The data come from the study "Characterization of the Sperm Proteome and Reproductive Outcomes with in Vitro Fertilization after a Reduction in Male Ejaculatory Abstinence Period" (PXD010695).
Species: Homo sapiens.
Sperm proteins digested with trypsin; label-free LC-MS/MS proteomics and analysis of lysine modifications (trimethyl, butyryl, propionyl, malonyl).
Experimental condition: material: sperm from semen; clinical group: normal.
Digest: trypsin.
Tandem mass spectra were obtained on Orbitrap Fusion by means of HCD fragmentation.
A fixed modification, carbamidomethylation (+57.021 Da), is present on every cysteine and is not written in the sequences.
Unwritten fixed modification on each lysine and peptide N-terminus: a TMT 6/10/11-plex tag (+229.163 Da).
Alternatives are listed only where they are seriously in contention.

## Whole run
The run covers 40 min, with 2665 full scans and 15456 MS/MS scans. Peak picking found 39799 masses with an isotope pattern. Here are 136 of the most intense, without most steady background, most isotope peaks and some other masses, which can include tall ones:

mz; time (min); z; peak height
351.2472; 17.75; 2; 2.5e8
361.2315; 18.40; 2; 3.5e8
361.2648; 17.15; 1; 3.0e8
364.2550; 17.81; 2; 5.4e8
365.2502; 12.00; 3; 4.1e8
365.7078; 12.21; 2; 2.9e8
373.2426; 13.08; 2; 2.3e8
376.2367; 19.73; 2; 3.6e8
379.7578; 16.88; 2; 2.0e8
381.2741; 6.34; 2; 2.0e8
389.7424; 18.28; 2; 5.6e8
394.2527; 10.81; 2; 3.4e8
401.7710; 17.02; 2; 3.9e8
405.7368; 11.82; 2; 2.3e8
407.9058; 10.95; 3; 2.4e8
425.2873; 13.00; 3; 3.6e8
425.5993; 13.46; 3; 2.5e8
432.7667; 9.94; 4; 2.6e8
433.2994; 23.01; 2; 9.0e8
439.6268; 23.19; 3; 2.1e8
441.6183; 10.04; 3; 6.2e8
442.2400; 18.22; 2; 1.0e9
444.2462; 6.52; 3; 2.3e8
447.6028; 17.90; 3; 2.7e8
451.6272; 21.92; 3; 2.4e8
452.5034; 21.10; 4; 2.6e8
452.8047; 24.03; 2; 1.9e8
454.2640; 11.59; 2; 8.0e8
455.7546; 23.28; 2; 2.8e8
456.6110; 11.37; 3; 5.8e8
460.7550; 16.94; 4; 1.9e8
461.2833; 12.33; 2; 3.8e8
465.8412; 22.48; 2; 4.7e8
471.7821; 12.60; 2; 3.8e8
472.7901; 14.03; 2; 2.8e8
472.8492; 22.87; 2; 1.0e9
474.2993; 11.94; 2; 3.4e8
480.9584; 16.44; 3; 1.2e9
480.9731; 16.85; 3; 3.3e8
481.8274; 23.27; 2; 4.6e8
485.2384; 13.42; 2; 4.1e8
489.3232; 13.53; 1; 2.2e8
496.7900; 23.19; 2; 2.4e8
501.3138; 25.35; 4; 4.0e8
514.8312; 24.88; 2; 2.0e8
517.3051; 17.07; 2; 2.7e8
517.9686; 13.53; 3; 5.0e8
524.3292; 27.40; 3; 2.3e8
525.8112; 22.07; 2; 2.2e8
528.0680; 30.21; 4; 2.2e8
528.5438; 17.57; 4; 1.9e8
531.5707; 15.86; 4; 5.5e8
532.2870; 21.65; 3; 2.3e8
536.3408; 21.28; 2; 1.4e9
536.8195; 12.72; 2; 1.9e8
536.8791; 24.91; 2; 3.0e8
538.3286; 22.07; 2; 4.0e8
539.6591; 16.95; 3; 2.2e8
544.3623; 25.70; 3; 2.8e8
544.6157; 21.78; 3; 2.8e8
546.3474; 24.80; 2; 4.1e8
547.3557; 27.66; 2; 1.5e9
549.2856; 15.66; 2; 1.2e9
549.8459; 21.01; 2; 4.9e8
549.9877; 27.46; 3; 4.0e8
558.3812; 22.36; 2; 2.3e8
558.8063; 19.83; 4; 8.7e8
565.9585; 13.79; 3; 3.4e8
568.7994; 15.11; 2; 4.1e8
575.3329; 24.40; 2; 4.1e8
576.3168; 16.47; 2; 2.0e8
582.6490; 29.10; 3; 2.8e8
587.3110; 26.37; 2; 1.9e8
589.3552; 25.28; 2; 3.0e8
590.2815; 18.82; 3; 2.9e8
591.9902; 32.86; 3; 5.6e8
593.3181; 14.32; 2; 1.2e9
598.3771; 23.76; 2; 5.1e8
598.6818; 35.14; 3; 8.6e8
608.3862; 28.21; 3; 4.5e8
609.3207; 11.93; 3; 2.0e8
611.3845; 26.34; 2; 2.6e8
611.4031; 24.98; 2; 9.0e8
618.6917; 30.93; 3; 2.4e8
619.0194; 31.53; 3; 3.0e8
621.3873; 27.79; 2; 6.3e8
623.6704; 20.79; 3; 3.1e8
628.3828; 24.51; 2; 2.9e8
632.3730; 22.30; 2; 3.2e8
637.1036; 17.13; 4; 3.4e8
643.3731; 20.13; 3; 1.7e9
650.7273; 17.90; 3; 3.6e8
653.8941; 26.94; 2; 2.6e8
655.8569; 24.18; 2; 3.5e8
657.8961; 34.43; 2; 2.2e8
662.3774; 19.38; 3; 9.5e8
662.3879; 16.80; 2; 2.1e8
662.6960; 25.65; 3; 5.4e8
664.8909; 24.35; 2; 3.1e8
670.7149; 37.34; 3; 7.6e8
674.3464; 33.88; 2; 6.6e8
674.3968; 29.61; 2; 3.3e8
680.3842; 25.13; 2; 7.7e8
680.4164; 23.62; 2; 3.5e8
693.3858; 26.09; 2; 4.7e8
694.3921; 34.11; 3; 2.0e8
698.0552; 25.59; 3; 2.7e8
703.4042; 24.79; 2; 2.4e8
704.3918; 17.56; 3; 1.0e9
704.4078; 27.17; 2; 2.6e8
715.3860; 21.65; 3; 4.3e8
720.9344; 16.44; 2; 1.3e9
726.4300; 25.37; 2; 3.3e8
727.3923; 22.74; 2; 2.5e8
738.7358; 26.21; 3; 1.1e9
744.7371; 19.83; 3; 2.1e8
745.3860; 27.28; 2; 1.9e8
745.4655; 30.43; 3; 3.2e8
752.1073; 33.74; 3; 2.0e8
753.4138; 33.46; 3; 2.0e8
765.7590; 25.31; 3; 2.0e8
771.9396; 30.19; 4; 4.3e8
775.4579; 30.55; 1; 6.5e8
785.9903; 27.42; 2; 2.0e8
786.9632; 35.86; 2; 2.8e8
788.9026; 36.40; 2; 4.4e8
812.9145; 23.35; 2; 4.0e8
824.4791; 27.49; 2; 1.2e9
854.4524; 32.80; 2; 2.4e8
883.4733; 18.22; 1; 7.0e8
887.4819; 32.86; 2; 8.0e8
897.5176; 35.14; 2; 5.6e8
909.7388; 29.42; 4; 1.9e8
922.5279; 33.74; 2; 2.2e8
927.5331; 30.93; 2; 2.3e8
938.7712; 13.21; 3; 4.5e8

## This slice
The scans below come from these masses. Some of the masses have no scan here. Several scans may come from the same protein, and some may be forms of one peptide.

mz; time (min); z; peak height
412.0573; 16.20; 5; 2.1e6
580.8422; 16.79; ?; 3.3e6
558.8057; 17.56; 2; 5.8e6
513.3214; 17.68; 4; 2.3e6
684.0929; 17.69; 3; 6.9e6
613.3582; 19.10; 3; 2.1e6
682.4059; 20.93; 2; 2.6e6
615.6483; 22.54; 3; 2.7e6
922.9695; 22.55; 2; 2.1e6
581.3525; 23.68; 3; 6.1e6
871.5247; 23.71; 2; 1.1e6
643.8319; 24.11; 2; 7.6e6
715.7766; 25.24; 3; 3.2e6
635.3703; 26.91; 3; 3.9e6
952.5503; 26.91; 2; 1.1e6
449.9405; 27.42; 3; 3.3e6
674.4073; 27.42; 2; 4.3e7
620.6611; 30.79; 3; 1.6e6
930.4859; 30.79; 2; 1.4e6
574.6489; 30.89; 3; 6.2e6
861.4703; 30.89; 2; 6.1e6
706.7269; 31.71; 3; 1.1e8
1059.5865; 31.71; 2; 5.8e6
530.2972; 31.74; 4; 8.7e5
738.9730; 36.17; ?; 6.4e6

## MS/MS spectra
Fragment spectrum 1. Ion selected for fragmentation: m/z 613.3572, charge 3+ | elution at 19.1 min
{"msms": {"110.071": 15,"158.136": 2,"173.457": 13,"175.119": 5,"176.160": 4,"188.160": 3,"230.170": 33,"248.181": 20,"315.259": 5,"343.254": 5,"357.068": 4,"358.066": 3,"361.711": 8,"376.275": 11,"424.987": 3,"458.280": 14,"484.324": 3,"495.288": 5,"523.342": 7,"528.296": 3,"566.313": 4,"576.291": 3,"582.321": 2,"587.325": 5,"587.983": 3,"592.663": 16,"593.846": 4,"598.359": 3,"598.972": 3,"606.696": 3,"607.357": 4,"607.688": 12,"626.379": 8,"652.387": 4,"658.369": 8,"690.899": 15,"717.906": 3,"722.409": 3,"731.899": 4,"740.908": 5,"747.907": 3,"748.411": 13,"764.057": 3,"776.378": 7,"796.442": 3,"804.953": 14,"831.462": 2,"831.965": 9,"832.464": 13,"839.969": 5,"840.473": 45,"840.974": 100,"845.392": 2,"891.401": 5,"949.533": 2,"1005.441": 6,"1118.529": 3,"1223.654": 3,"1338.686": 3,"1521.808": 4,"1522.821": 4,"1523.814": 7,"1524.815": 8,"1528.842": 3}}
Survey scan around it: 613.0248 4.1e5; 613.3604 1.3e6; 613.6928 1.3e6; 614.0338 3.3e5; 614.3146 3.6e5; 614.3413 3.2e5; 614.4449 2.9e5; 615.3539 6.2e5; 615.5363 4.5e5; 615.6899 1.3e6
Marked peaks: 376.275 is y1 +K | 523.342 is y2 +F | 652.387 is y3 +E | 626.379 is y6++ +QNK | 690.899 is y7++ +E | 748.411 is y8++ +D | 343.254 is b1 +I | 458.280 is b2 +D | 587.325 is b3 +E | 593.846 is b6++ +QNK | 658.369 is b7++ +E | 731.899 is b8++ +F | 315.259 is a1 | 607.357 is parent-H2O+++ | 607.688 is parent-NH3+++ | 230.170 is tag ion
Match: IDEQNKEFK
P(correct): 0.99
Lower-ranked matches: none

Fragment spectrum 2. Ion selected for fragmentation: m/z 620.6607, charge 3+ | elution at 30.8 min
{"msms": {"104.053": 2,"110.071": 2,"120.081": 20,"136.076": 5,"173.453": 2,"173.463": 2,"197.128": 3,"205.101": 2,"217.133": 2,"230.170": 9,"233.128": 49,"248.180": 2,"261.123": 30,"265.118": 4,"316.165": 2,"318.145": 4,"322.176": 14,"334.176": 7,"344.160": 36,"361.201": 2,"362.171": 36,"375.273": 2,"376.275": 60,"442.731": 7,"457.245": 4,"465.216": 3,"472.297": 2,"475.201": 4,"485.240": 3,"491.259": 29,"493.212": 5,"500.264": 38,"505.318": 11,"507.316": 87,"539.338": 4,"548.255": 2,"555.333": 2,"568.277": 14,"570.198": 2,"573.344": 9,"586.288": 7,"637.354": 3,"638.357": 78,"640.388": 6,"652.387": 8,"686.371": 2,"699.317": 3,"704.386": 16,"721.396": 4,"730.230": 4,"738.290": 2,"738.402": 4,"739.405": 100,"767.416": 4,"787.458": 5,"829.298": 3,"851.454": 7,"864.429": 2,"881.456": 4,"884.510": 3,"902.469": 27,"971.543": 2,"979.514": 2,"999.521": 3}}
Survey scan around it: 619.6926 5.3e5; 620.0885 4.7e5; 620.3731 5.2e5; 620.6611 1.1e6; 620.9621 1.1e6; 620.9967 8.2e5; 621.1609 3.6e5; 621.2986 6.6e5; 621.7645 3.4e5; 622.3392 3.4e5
Marked peaks: 376.275 is y1 +K | 505.318 is y2 +E | 652.387 is y3 +F | 767.416 is y4 +D | 881.456 is y5 +N | 472.297 is b2 +EL | 573.344 is b3 +T | 704.386 is b4 +M | 851.454 is b5 +F | 979.514 is b6 +Q | 864.429 is y5-NH3 | 555.333 is b3-H2O | 686.371 is b4-H2O | 104.053 is immonium M | 120.081 is immonium F | 230.170 is tag ion
Match: ELTMFQNDFEK
P(correct): 0.99
Lower-ranked matches: none

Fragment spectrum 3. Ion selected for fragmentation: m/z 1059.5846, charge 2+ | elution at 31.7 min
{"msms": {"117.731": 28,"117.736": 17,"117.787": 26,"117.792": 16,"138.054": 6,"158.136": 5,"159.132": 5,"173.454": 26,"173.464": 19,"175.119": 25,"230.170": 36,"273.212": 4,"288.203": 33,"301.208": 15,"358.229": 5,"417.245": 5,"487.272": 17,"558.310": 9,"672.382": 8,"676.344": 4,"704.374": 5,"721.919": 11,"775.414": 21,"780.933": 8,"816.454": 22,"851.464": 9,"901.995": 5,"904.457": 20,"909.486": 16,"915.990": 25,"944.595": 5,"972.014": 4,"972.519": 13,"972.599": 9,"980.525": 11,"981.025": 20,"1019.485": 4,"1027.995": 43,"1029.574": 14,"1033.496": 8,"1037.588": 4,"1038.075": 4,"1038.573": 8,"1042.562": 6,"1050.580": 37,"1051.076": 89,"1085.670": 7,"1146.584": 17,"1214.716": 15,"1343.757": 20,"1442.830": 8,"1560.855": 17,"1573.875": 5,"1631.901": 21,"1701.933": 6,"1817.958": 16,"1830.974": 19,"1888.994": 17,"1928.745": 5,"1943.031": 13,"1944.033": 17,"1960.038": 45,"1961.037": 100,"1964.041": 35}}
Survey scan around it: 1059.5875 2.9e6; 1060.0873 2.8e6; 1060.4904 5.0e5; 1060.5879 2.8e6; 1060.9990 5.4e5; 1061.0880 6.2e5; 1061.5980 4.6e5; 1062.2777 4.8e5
Marked peaks: 175.119 is y1 +R | 288.203 is y2 +L | 417.245 is y3 +E | 676.344 is y5 +MQ | 775.414 is y6 +V | 904.457 is y7 +E | 1033.496 is y8 +E | 1146.584 is y9 +L | 1560.855 is y11 +GK | 780.933 is y11++ | 1631.901 is y12 +A | 816.454 is y12++ | 1817.958 is y14 +GE | 909.486 is y14++ | 301.208 is b1 +A | 358.229 is b2 +G | 487.272 is b3 +E | 558.310 is b4 +A | 972.599 is b6 +GK | 1085.670 is b7 +L | 1214.716 is b8 +E | 1343.757 is b9 +E | 672.382 is b9++ | 1442.830 is b10 +V | 721.919 is b10++ | 1573.875 is b11 +M | 1701.933 is b12 +Q | 851.464 is b12++ | 1830.974 is b13 +E | 915.990 is b13++ | 1944.033 is b14 +L | 972.519 is b14++ | 273.212 is a1 | 944.595 is a6 | 1050.580 is parent-H2O++ | 1051.076 is parent-NH3++ | 230.170 is tag ion
Match: AGEAGKLEEVMQELR
P(correct): 0.99
Lower-ranked matches: none

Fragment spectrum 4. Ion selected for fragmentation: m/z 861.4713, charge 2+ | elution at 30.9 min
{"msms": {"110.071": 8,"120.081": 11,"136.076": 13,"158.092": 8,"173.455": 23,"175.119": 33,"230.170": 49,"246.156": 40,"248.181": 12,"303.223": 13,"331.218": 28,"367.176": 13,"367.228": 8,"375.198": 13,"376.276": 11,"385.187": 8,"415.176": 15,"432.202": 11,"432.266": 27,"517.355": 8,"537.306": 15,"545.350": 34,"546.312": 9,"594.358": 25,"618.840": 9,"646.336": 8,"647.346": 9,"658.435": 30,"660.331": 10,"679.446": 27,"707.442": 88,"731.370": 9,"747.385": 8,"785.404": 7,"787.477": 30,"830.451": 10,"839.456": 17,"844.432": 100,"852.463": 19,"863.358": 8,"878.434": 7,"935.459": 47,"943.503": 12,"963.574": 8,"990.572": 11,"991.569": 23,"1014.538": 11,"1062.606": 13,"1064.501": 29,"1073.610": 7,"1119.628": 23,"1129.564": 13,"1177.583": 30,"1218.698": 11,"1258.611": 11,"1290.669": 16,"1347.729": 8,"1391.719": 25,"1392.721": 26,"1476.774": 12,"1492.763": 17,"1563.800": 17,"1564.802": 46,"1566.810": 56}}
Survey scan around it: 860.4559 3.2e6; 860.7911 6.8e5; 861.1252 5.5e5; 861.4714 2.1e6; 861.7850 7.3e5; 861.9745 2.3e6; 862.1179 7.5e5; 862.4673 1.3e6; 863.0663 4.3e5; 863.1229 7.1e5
Marked peaks: 175.119 is y1 +R | 246.156 is y2 +A | 375.198 is y3 +E | 660.331 is y6 +GVE | 731.370 is y7 +A | 878.434 is y8 +F | 935.459 is y9 +G | 1064.501 is y10 +E | 1177.583 is y11 +L | 1290.669 is y12 +L | 1391.719 is y13 +T | 331.218 is b1 +T | 432.266 is b2 +T | 545.350 is b3 +L | 658.435 is b4 +L | 787.477 is b5 +E | 991.569 is b7 +GF | 1062.606 is b8 +A | 1119.628 is b9 +G | 1218.698 is b10 +V | 1347.729 is b11 +E | 1476.774 is b12 +E | 158.092 is y1-NH3 | 303.223 is a1 | 517.355 is a3 | 963.574 is a7 | 852.463 is parent-H2O++ | 120.081 is immonium F | 230.170 is tag ion | 1392.721 is y13 13C
Match: TTLLEGFAGVEEAR
P(correct): 0.99
Lower-ranked matches: none

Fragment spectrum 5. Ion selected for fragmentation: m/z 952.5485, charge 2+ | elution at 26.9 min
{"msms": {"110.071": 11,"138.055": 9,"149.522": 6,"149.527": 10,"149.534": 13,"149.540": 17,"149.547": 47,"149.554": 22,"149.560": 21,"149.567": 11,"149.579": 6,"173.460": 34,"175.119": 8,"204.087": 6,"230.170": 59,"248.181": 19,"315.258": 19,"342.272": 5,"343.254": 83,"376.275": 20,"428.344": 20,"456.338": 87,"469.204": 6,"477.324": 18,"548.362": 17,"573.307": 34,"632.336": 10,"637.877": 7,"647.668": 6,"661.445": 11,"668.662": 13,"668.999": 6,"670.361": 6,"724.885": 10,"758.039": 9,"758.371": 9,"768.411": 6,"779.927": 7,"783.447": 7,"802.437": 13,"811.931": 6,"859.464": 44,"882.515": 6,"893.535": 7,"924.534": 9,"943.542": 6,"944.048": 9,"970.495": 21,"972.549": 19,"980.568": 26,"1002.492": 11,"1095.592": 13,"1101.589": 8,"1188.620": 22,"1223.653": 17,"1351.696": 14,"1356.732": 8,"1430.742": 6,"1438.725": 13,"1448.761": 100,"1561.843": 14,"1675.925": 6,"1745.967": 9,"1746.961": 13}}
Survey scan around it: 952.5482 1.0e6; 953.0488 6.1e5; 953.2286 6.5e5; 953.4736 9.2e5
Marked peaks: 376.275 is y1 +K | 477.324 is y2 +T | 548.362 is y3 +A | 661.445 is y4 +L | 893.535 is y6 +TM | 980.568 is y7 +S | 1095.592 is y8 +D | 1223.653 is y10 +GA | 1351.696 is y11 +Q | 1448.761 is y12 +P | 724.885 is y12++ | 1561.843 is y13 +I | 343.254 is b1 +I | 456.338 is b2 +I | 924.534 is b7 | 1356.732 is b11 | 1430.742 is y12-H2O | 315.258 is a1 | 428.344 is a2 | 943.542 is parent-H2O++ | 469.204 is PQGAD internal | 230.170 is tag ion | 944.048 is parent-H2O++ 13C
Match: IIPQGADSTMLATK
P(correct): 0.99
Lower-ranked matches: none

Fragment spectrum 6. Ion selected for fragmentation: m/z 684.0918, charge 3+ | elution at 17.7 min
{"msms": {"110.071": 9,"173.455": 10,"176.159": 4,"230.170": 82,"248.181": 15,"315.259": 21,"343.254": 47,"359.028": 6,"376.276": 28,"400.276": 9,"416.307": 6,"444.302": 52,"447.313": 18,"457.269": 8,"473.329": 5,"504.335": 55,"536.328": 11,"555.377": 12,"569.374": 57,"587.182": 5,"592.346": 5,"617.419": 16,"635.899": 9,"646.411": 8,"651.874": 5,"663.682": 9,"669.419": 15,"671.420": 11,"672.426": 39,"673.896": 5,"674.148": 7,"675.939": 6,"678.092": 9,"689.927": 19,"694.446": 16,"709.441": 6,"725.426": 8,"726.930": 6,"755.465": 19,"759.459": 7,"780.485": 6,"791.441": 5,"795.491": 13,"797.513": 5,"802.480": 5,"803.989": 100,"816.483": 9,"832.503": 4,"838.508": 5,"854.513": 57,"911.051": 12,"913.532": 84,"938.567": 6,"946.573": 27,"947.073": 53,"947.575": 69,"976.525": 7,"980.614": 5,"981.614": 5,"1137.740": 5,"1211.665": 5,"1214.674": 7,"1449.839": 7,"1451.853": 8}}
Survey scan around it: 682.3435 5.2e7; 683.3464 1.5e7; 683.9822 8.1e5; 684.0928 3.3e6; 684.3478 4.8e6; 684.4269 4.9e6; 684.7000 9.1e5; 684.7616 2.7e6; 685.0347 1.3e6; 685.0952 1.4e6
Marked peaks: 376.276 is y1 +K | 447.313 is y2 +A | 672.426 is y4 +PQ | 759.459 is y5 +S | 816.483 is y6 +G | 913.532 is y7 +P | 457.269 is y7++ | 635.899 is y8++ +K | 671.420 is y9++ +A | 755.465 is y11++ +PA | 803.989 is y12++ +P | 536.328 is y12+++ | 854.513 is y13++ +T | 343.254 is b1 +I | 444.302 is b2 +T | 709.441 is b5 +PPA | 780.485 is b6 +A | 1137.740 is b7 +K | 569.374 is b7++ | 646.411 is b9++ +PG | 689.927 is b10++ +S | 802.480 is b12++ +PQ | 315.259 is a1 | 416.307 is a2 | 678.092 is parent-H2O+++ | 694.446 is PPAAK internal | 230.170 is tag ion
Match: ITPPAAKPGSPQAK
P(correct): 0.99
Lower-ranked matches: none

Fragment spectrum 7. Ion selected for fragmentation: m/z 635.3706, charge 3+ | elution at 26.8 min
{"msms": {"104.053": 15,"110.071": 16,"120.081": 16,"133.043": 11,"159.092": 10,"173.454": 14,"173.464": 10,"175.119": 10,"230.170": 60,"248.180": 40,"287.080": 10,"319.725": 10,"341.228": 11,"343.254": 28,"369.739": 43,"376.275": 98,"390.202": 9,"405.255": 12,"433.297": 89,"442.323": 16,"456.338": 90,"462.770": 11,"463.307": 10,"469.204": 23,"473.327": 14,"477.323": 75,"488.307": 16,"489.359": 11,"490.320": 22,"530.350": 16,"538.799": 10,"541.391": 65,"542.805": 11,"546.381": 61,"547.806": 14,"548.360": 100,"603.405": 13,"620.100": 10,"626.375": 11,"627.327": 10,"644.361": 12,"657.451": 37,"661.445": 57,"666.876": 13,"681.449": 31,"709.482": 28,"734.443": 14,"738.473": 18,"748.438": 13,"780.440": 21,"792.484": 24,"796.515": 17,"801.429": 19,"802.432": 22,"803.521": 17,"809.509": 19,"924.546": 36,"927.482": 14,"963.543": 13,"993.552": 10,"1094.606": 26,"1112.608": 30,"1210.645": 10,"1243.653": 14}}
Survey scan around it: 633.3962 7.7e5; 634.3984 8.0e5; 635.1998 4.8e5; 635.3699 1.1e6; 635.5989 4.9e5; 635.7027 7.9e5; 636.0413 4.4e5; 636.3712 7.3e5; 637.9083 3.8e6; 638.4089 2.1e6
Same neutral mass as scan 5, in a different charge state and at about the same time. Shared peaks include that scan's b1, b2, y1, y2, y3 and y4.
Marked peaks: 376.275 is y1 +K | 477.323 is y2 +T | 548.360 is y3 +A | 661.445 is y4 +L | 792.484 is y5 +M | 343.254 is b1 +I | 456.338 is b2 +I | 681.449 is b4 +PQ | 738.473 is b5 +G | 809.509 is b6 +A | 1112.608 is b9 +DST | 1243.653 is b10 +M | 530.350 is y3-H2O | 963.543 is y7-NH3 | 993.552 is b8-H2O | 1094.606 is b9-H2O | 469.204 is PQGAD internal | 104.053 is immonium M | 230.170 is tag ion
Match: IIPQGADSTMLATK
P(correct): 0.99
Lower-ranked matches: none

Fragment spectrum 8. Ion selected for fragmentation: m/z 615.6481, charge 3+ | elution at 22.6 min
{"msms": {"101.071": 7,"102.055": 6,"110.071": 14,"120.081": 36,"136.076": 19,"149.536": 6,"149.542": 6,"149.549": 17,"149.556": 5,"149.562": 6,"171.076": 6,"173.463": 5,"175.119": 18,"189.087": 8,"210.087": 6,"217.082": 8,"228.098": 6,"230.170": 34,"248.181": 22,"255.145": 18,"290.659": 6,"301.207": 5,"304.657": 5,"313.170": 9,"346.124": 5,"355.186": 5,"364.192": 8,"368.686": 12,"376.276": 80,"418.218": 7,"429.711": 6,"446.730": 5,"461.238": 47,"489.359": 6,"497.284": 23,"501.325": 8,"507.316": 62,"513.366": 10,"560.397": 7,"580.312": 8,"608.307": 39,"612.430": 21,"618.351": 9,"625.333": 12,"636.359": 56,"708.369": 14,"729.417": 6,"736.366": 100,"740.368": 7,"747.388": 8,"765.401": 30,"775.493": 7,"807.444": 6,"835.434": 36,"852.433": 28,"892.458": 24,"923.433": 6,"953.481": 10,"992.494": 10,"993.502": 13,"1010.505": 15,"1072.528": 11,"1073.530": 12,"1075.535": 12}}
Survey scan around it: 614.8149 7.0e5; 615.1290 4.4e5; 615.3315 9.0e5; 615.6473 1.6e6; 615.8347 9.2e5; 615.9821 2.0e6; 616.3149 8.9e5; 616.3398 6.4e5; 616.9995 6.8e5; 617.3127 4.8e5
Marked peaks: 376.276 is y1 +K | 507.316 is y2 +M | 636.359 is y3 +E | 765.401 is y4 +E | 852.433 is y5 +S | 953.481 is y6 +T | 1010.505 is y7 +G | 301.207 is b1 +A | 461.238 is b2 +C | 608.307 is b3 +F | 736.366 is b4 +Q | 835.434 is b5 +V | 892.458 is b6 +G | 993.502 is b7 +T | 618.351 is y3-H2O | 747.388 is y4-H2O | 992.494 is y7-H2O | 580.312 is a3 | 708.369 is a4 | 807.444 is a5 | 171.076 is TS-H2O internal | 189.087 is TS internal | 217.082 is SE internal | 346.124 is SEE internal | 101.071 is immonium Q | 102.055 is immonium E | 120.081 is immonium F | 230.170 is tag ion
Match: ACFQVGTSEEMK
P(correct): 0.99
Lower-ranked matches: none
Looks chimeric with: VALVYGQM[+15.9949]NEPPGAR, charge 3, m/z 616.33; its peaks: 175.119 is y1 | 497.284 is y5 | 612.430 is b4 | 740.368 is y7 | 775.493 is b5

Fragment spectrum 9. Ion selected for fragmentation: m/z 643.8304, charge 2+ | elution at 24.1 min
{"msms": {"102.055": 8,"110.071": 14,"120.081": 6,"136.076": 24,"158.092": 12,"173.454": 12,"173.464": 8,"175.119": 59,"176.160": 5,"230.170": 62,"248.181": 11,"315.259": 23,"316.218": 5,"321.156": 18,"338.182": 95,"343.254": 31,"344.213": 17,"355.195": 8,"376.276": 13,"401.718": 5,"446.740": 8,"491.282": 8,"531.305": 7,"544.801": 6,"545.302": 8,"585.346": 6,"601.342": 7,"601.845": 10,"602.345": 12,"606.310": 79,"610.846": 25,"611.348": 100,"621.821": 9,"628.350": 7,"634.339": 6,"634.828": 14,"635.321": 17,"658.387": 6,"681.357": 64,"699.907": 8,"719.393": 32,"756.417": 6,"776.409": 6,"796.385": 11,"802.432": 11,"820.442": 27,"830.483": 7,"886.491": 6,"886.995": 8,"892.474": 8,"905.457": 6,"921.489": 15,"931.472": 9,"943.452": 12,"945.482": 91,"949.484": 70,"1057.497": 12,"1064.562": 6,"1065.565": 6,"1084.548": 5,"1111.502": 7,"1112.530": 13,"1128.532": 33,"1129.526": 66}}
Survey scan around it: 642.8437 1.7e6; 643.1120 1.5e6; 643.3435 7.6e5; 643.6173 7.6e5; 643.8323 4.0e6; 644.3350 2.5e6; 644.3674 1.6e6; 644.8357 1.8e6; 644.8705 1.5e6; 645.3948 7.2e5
Marked peaks: 175.119 is y1 +R | 338.182 is y2 +Y | 681.357 is y5 +LTE | 796.385 is y6 +D | 943.452 is y7 +F | 344.213 is b1 +N | 491.282 is b2 +F | 606.310 is b3 +D | 719.393 is b4 +L | 820.442 is b5 +T | 949.484 is b6 +E | 158.092 is y1-NH3 | 321.156 is y2-NH3 | 802.432 is b5-H2O | 931.472 is b6-H2O | 316.218 is a1 | 921.489 is a6 | 634.828 is parent-H2O++ | 635.321 is parent-NH3++ | 102.055 is immonium E | 120.081 is immonium F | 136.076 is immonium Y | 230.170 is tag ion
Match: NFDLTEYR
P(correct): 0.99
Lower-ranked matches: none

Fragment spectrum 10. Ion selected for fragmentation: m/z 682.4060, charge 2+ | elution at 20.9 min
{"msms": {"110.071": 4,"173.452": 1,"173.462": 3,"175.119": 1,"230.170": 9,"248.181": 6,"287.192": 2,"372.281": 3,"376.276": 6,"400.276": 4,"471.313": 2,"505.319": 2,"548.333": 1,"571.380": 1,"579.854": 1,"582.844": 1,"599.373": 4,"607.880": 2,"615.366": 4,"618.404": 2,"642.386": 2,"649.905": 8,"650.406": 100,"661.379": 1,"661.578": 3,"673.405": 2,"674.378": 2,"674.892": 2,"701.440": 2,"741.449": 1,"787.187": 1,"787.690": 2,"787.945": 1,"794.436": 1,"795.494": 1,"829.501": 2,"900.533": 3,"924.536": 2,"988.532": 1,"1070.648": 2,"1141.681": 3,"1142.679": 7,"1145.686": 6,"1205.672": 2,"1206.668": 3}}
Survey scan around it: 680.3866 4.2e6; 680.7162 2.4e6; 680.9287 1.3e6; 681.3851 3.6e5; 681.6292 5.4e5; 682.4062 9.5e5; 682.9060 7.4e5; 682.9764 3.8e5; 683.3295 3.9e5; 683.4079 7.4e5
Marked peaks: 376.276 is y1 +K | 505.319 is y2 +E | 618.404 is y3 +L | 287.192 is b1 +G | 400.276 is b2 +I | 471.313 is b3 +A | 599.373 is b4 +Q | 988.532 is b7 +M[+15.9949]LE | 701.440 is y4-CH4SO | 829.501 is y5-CH4SO | 900.533 is y6-CH4SO | 795.494 is b6-CH4SO | 924.536 is b7-CH4SO | 372.281 is a2 | 571.380 is a4 | 650.406 is parent-CH4SO++ | 673.405 is parent-H2O++ | 230.170 is tag ion
Match: GIAQM[+15.9949]LEK
P(correct): 0.90
Lower-ranked matches: none

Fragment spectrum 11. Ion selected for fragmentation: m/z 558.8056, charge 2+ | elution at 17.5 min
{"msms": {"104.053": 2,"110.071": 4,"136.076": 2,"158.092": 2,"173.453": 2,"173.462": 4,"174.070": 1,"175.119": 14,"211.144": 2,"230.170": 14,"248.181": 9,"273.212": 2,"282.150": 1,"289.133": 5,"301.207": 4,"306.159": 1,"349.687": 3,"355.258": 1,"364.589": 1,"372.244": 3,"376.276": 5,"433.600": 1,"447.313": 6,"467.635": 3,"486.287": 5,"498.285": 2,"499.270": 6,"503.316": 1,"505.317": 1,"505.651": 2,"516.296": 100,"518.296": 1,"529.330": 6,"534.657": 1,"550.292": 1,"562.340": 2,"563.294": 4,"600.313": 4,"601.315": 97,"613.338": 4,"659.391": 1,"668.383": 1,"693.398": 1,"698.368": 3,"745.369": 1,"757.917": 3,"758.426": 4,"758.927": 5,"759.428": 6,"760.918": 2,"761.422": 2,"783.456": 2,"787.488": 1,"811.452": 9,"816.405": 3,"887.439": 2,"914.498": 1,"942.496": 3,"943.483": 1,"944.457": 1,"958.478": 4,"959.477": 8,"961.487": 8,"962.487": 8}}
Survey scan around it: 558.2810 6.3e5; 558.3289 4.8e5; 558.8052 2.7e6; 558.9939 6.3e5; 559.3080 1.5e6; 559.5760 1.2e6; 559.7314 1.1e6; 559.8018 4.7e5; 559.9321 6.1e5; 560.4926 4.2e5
Marked peaks: 175.119 is y1 +R | 306.159 is y2 +M | 516.296 is y4 +PL | 745.369 is y6 +ND | 816.405 is y7 +A | 301.207 is b1 +A | 372.244 is b2 +A | 486.287 is b3 +N | 601.315 is b4 +D | 698.368 is b5 +P | 811.452 is b6 +L | 942.496 is b7 +M | 158.092 is y1-NH3 | 289.133 is y2-NH3 | 498.285 is y4-H2O | 499.270 is y4-NH3 | 273.212 is a1 | 783.456 is a6 | 914.498 is a7 | 550.292 is parent-NH3++ | 211.144 is PL internal | 104.053 is immonium M | 230.170 is tag ion
Match: AANDPLMR
P(correct): 0.99
Lower-ranked matches: none

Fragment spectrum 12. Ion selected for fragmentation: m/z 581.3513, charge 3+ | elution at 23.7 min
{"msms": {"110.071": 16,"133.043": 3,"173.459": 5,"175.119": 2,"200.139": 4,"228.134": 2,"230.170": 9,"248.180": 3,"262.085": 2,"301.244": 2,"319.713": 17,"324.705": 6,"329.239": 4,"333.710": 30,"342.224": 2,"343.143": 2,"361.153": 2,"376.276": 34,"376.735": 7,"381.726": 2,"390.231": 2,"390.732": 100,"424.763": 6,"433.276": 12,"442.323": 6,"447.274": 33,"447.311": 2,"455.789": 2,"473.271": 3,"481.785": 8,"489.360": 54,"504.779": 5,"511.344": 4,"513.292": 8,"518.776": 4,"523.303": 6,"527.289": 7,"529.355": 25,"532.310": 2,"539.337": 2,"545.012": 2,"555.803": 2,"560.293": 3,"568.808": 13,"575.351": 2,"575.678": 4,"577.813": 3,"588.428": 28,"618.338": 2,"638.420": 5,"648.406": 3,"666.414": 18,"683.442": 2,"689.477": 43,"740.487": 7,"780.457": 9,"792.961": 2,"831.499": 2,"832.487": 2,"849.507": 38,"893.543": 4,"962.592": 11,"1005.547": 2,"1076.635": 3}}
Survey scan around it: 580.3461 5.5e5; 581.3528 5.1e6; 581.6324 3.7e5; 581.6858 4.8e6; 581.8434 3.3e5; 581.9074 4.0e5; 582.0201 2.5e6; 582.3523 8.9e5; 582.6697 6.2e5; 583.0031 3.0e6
Marked peaks: 376.276 is y1 +K | 489.360 is y2 +L | 588.428 is y3 +V | 689.477 is y4 +T | 849.507 is y5 +C | 962.592 is y6 +L | 1076.635 is y7 +N | 329.239 is b1 +V | 442.323 is b2 +L | 529.355 is b3 +S | 666.414 is b4 +H | 333.710 is b4++ | 780.457 is b5 +N | 390.732 is b5++ | 893.543 is b6 +L | 447.274 is b6++ | 527.289 is b7++ +C | 577.813 is b8++ +T | 831.499 is y5-H2O | 832.487 is y5-NH3 | 511.344 is b3-H2O | 648.406 is b4-H2O | 324.705 is b4-H2O++ | 381.726 is b5-H2O++ | 518.776 is b7-NH3++ | 568.808 is b8-H2O++ | 618.338 is b9-H2O++ | 301.244 is a1 | 638.420 is a4 | 575.351 is parent-H2O+++ | 575.678 is parent-NH3+++ | 200.139 is NL-CO internal | 228.134 is NL internal | 262.085 is CT internal | 343.143 is CTV-H2O internal | 361.153 is CTV internal | 110.071 is immonium H | 133.043 is immonium C(cam) | 230.170 is tag ion
Match: VLSHNLCTVLK
P(correct): 0.99
Lower-ranked matches: none

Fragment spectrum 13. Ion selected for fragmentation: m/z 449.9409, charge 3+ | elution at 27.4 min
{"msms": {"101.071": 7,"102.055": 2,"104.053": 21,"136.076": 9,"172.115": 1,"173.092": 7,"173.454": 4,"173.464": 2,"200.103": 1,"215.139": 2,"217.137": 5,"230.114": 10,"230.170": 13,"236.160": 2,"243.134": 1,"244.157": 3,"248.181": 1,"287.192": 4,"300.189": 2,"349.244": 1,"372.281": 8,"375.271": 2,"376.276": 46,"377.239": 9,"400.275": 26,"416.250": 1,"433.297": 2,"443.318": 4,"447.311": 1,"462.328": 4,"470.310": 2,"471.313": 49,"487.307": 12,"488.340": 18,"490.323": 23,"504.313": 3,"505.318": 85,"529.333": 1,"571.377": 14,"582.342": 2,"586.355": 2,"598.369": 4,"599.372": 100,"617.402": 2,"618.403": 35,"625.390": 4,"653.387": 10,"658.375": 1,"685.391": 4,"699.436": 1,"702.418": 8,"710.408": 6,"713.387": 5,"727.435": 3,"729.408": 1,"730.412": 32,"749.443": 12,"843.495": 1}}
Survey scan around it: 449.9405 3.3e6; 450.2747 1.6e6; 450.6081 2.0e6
Relative to scan 10, the neutral mass is about 16.00 Da lighter. Shared peaks include that scan's b1, b2, b3, b4, y1, y2 and y3.
Marked peaks: 376.276 is y1 +K | 505.318 is y2 +E | 618.403 is y3 +L | 749.443 is y4 +M | 287.192 is b1 +G | 400.275 is b2 +I | 471.313 is b3 +A | 599.372 is b4 +Q | 730.412 is b5 +M | 843.495 is b6 +L | 487.307 is y2-H2O | 244.157 is y2-H2O++ | 582.342 is b4-NH3 | 713.387 is b5-NH3 | 372.281 is a2 | 443.318 is a3 | 571.377 is a4 | 702.418 is a5 | 200.103 is AQ internal | 215.139 is LE-CO internal | 243.134 is LE internal | 101.071 is immonium Q | 102.055 is immonium E | 104.053 is immonium M | 230.170 is tag ion
Match: GIAQMLEK
P(correct): 0.99
Lower-ranked matches: none

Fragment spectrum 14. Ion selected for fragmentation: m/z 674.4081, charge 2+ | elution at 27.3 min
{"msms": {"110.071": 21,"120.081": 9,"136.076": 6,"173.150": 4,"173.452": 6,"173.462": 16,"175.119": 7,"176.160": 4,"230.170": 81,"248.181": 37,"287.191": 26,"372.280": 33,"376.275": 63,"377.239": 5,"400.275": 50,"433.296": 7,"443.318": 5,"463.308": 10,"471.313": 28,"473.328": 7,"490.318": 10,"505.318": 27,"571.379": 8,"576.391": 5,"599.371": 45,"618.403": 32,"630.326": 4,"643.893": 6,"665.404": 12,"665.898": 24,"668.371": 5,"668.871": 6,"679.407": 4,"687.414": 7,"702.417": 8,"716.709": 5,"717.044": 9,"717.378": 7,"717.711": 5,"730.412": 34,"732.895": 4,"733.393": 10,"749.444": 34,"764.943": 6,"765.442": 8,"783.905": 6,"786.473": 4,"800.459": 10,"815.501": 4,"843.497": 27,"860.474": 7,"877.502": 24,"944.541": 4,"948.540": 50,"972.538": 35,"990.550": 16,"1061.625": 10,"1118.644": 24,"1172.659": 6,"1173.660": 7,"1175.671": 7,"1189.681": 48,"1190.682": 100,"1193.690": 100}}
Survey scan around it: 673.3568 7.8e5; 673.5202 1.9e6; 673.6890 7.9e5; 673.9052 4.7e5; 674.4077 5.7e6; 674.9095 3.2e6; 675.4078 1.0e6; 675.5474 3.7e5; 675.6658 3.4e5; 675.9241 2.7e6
Same neutral mass as scan 13, at another charge and at about the same time. Recurring here: scan 13's b3, b4, b5, b6, y1, y2, y3 and y4.
Marked peaks: 376.275 is y1 +K | 505.318 is y2 +E | 618.403 is y3 +L | 749.444 is y4 +M | 877.502 is y5 +Q | 948.540 is y6 +A | 1061.625 is y7 +I | 287.191 is b1 +G | 400.275 is b2 +I | 471.313 is b3 +A | 599.371 is b4 +Q | 730.412 is b5 +M | 843.497 is b6 +L | 972.538 is b7 +E | 860.474 is y5-NH3 | 372.280 is a2 | 443.318 is a3 | 571.379 is a4 | 702.417 is a5 | 815.501 is a6 | 944.541 is a7 | 665.404 is parent-H2O++ | 665.898 is parent-NH3++ | 230.170 is tag ion
Match: GIAQMLEK
P(correct): 0.99
Lower-ranked matches: none

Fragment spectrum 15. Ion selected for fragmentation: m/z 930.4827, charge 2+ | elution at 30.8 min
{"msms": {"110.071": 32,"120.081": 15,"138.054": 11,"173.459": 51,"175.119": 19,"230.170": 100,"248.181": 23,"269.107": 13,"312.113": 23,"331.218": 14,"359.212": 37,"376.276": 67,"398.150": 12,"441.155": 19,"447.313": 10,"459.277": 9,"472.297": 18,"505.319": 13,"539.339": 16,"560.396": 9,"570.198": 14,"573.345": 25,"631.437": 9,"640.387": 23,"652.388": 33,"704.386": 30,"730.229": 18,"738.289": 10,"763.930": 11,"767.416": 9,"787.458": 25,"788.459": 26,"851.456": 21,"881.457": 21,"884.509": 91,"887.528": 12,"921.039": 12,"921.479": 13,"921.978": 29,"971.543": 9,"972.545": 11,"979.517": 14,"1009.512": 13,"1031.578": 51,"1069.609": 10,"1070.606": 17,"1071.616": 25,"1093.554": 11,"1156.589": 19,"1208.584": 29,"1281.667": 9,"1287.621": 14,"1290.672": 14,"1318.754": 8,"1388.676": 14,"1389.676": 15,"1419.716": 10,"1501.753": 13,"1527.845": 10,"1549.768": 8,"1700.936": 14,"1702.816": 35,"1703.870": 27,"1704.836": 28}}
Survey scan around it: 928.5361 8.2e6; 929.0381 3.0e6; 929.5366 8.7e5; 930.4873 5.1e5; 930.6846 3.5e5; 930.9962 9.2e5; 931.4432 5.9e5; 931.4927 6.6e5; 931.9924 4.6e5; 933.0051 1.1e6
Same neutral mass as scan 2, at another charge and at about the same time. Shared peaks include that scan's b4, b5, b6, y1, y2, y3, y4 and y5.
Marked peaks: 376.276 is y1 +K | 505.319 is y2 +E | 652.388 is y3 +F | 767.416 is y4 +D | 881.457 is y5 +N | 1009.512 is y6 +Q | 1156.589 is y7 +F | 1287.621 is y8 +M | 1388.676 is y9 +T | 1501.753 is y10 +L | 359.212 is b1 +E | 472.297 is b2 +L | 573.345 is b3 +T | 704.386 is b4 +M | 851.456 is b5 +F | 979.517 is b6 +Q | 1093.554 is b7 +N | 1208.584 is b8 +D | 331.218 is a1 | 921.479 is parent-H2O++ | 921.978 is parent-NH3++ | 120.081 is immonium F | 230.170 is tag ion | 1389.676 is y9 13C
Match: ELTMFQNDFEK
P(correct): 0.99
Lower-ranked matches: none

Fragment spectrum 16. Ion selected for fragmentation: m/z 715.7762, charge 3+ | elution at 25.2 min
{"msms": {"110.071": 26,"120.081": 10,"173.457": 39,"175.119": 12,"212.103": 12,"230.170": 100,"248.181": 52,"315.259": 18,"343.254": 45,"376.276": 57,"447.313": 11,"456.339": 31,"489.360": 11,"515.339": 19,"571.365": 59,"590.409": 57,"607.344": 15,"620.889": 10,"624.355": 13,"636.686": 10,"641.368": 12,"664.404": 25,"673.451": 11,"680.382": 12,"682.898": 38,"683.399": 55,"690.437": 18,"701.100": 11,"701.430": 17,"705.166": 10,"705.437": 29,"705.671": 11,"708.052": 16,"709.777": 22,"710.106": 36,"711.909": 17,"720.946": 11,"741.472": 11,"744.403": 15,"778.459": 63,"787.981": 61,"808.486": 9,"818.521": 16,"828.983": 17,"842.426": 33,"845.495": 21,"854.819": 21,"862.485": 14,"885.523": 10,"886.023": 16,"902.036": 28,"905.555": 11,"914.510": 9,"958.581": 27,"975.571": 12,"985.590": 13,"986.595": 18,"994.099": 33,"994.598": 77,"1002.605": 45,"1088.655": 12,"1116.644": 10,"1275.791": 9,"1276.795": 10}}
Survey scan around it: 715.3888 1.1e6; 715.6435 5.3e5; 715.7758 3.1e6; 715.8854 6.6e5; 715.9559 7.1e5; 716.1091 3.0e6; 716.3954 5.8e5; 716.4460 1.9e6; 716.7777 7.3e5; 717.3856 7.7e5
Marked peaks: 376.276 is y1 +K | 489.360 is y2 +I | 590.409 is y3 +T | 705.437 is y4 +D | 818.521 is y5 +L | 905.555 is y6 +S | 1002.605 is y7 +P | 1116.644 is y8 +N | 787.981 is y10++ +TK | 845.495 is y11++ +D | 902.036 is y12++ +L | 343.254 is b1 +L | 456.339 is b2 +L | 571.365 is b3 +D | 515.339 is b5++ +TK | 620.889 is b7++ +NP | 664.404 is b8++ +S | 720.946 is b9++ +L | 778.459 is b10++ +D | 828.983 is b11++ +T | 885.523 is b12++ +I | 315.259 is a1 | 709.777 is parent-H2O+++ | 710.106 is parent-NH3+++ | 212.103 is NP internal | 230.170 is tag ion | 886.023 is b12++ 13C
Match: LLDTKNPSLDTIK
P(correct): 0.99
Lower-ranked matches: none

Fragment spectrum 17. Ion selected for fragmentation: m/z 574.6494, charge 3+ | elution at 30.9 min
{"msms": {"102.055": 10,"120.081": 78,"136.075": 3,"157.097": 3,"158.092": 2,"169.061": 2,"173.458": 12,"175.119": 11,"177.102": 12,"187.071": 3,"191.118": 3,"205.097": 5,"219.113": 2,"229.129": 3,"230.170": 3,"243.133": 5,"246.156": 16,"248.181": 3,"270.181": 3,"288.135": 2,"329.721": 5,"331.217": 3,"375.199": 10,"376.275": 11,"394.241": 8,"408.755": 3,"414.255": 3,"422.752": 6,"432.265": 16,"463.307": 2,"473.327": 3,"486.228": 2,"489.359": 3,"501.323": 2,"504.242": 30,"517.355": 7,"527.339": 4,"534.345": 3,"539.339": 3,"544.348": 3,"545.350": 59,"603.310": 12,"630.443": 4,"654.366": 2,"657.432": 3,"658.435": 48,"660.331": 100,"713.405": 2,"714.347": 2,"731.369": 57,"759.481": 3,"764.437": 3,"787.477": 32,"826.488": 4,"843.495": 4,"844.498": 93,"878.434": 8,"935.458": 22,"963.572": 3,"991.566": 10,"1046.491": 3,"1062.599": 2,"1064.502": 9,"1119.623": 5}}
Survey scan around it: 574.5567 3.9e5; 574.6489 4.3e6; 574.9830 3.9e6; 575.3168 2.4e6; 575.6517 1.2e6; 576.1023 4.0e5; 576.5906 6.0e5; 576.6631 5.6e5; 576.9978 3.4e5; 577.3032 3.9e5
The same neutral mass as scan 4, in a different charge state and at about the same time. Shared peaks include that scan's y1, y2, y3, y6, y7, y8, y9 and y10.
Marked peaks: 175.119 is y1 +R | 246.156 is y2 +A | 375.199 is y3 +E | 504.242 is y4 +E | 603.310 is y5 +V | 660.331 is y6 +G | 731.369 is y7 +A | 878.434 is y8 +F | 935.458 is y9 +G | 1064.502 is y10 +E | 331.217 is b1 +T | 432.265 is b2 +T | 545.350 is b3 +L | 658.435 is b4 +L | 787.477 is b5 +E | 844.498 is b6 +G | 991.566 is b7 +F | 1062.599 is b8 +A | 1119.623 is b9 +G | 158.092 is y1-NH3 | 229.129 is y2-NH3 | 486.228 is y4-H2O | 714.347 is y7-NH3 | 1046.491 is y10-H2O | 414.255 is b2-H2O | 527.339 is b3-H2O | 826.488 is b6-H2O | 517.355 is a3 | 630.443 is a4 | 759.481 is a5 | 963.572 is a7 | 157.097 is GV internal | 169.061 is EG-H2O internal | 177.102 is GF-CO internal | 187.071 is EG internal | 191.118 is FA-CO internal | 205.097 is GF internal | 219.113 is FA internal | 243.133 is LE internal | 102.055 is immonium E | 120.081 is immonium F | 230.170 is tag ion
Match: TTLLEGFAGVEEAR
P(correct): 0.99
Lower-ranked matches: none

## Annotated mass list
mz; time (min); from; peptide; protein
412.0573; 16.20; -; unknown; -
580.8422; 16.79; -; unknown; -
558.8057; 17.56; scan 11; AANDPLMR; CFAP206
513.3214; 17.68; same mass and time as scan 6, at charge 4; ITPPAAKPGSPQAK; NUP214
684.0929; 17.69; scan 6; ITPPAAKPGSPQAK; NUP214
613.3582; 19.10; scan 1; IDEQNKEFK; MYO5B
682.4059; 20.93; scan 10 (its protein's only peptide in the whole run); GIAQM[+15.9949]LEK; CSNK2B (rests on one peptide)
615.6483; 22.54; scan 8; ACFQVGTSEEMK; NUP214
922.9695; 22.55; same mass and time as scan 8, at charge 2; ACFQVGTSEEMK; NUP214
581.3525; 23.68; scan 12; VLSHNLCTVLK; SWAP70
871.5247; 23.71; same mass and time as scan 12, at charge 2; VLSHNLCTVLK; SWAP70
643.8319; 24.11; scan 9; NFDLTEYR; MYO5B
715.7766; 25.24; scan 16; LLDTKNPSLDTIK; CFAP206
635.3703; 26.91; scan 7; IIPQGADSTMLATK; NUP214
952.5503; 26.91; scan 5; IIPQGADSTMLATK; NUP214
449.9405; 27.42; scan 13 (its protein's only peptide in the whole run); GIAQMLEK; CSNK2B (rests on one peptide)
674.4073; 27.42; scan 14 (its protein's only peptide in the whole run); GIAQMLEK; CSNK2B (rests on one peptide)
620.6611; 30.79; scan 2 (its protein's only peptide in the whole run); ELTMFQNDFEK; OFD1 (rests on one peptide)
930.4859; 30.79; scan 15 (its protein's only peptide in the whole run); ELTMFQNDFEK; OFD1 (rests on one peptide)
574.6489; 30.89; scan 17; TTLLEGFAGVEEAR; NUP214
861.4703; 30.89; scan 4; TTLLEGFAGVEEAR; NUP214
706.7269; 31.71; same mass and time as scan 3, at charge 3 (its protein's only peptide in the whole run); AGEAGKLEEVMQELR; CORO1B (rests on one peptide)
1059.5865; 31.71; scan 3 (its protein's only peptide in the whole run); AGEAGKLEEVMQELR; CORO1B (rests on one peptide)
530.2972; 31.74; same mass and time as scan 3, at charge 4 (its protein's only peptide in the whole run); AGEAGKLEEVMQELR; CORO1B (rests on one peptide)
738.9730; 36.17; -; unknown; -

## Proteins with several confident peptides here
- Scans 1 and 9: 2 peptides of Unconventional myosin-Vb (MYO5B, Q9ULV0). These scans cover residues 934-942 and 1584-1591 of its 1848 residues.
- Scans 4, 5, 6, 7, 8 and 17: 4 peptides of Nuclear pore complex protein Nup214 (NUP214, P35658). These scans cover residues 669-682, 727-738, 770-783 and 1060-1073 of its 2090 residues.
- Scans 11 and 16: 2 peptides of Cilia- and flagella-associated protein 206 (CFAP206, Q8IYR0). These scans cover residues 70-82 and 247-254 of its 622 residues.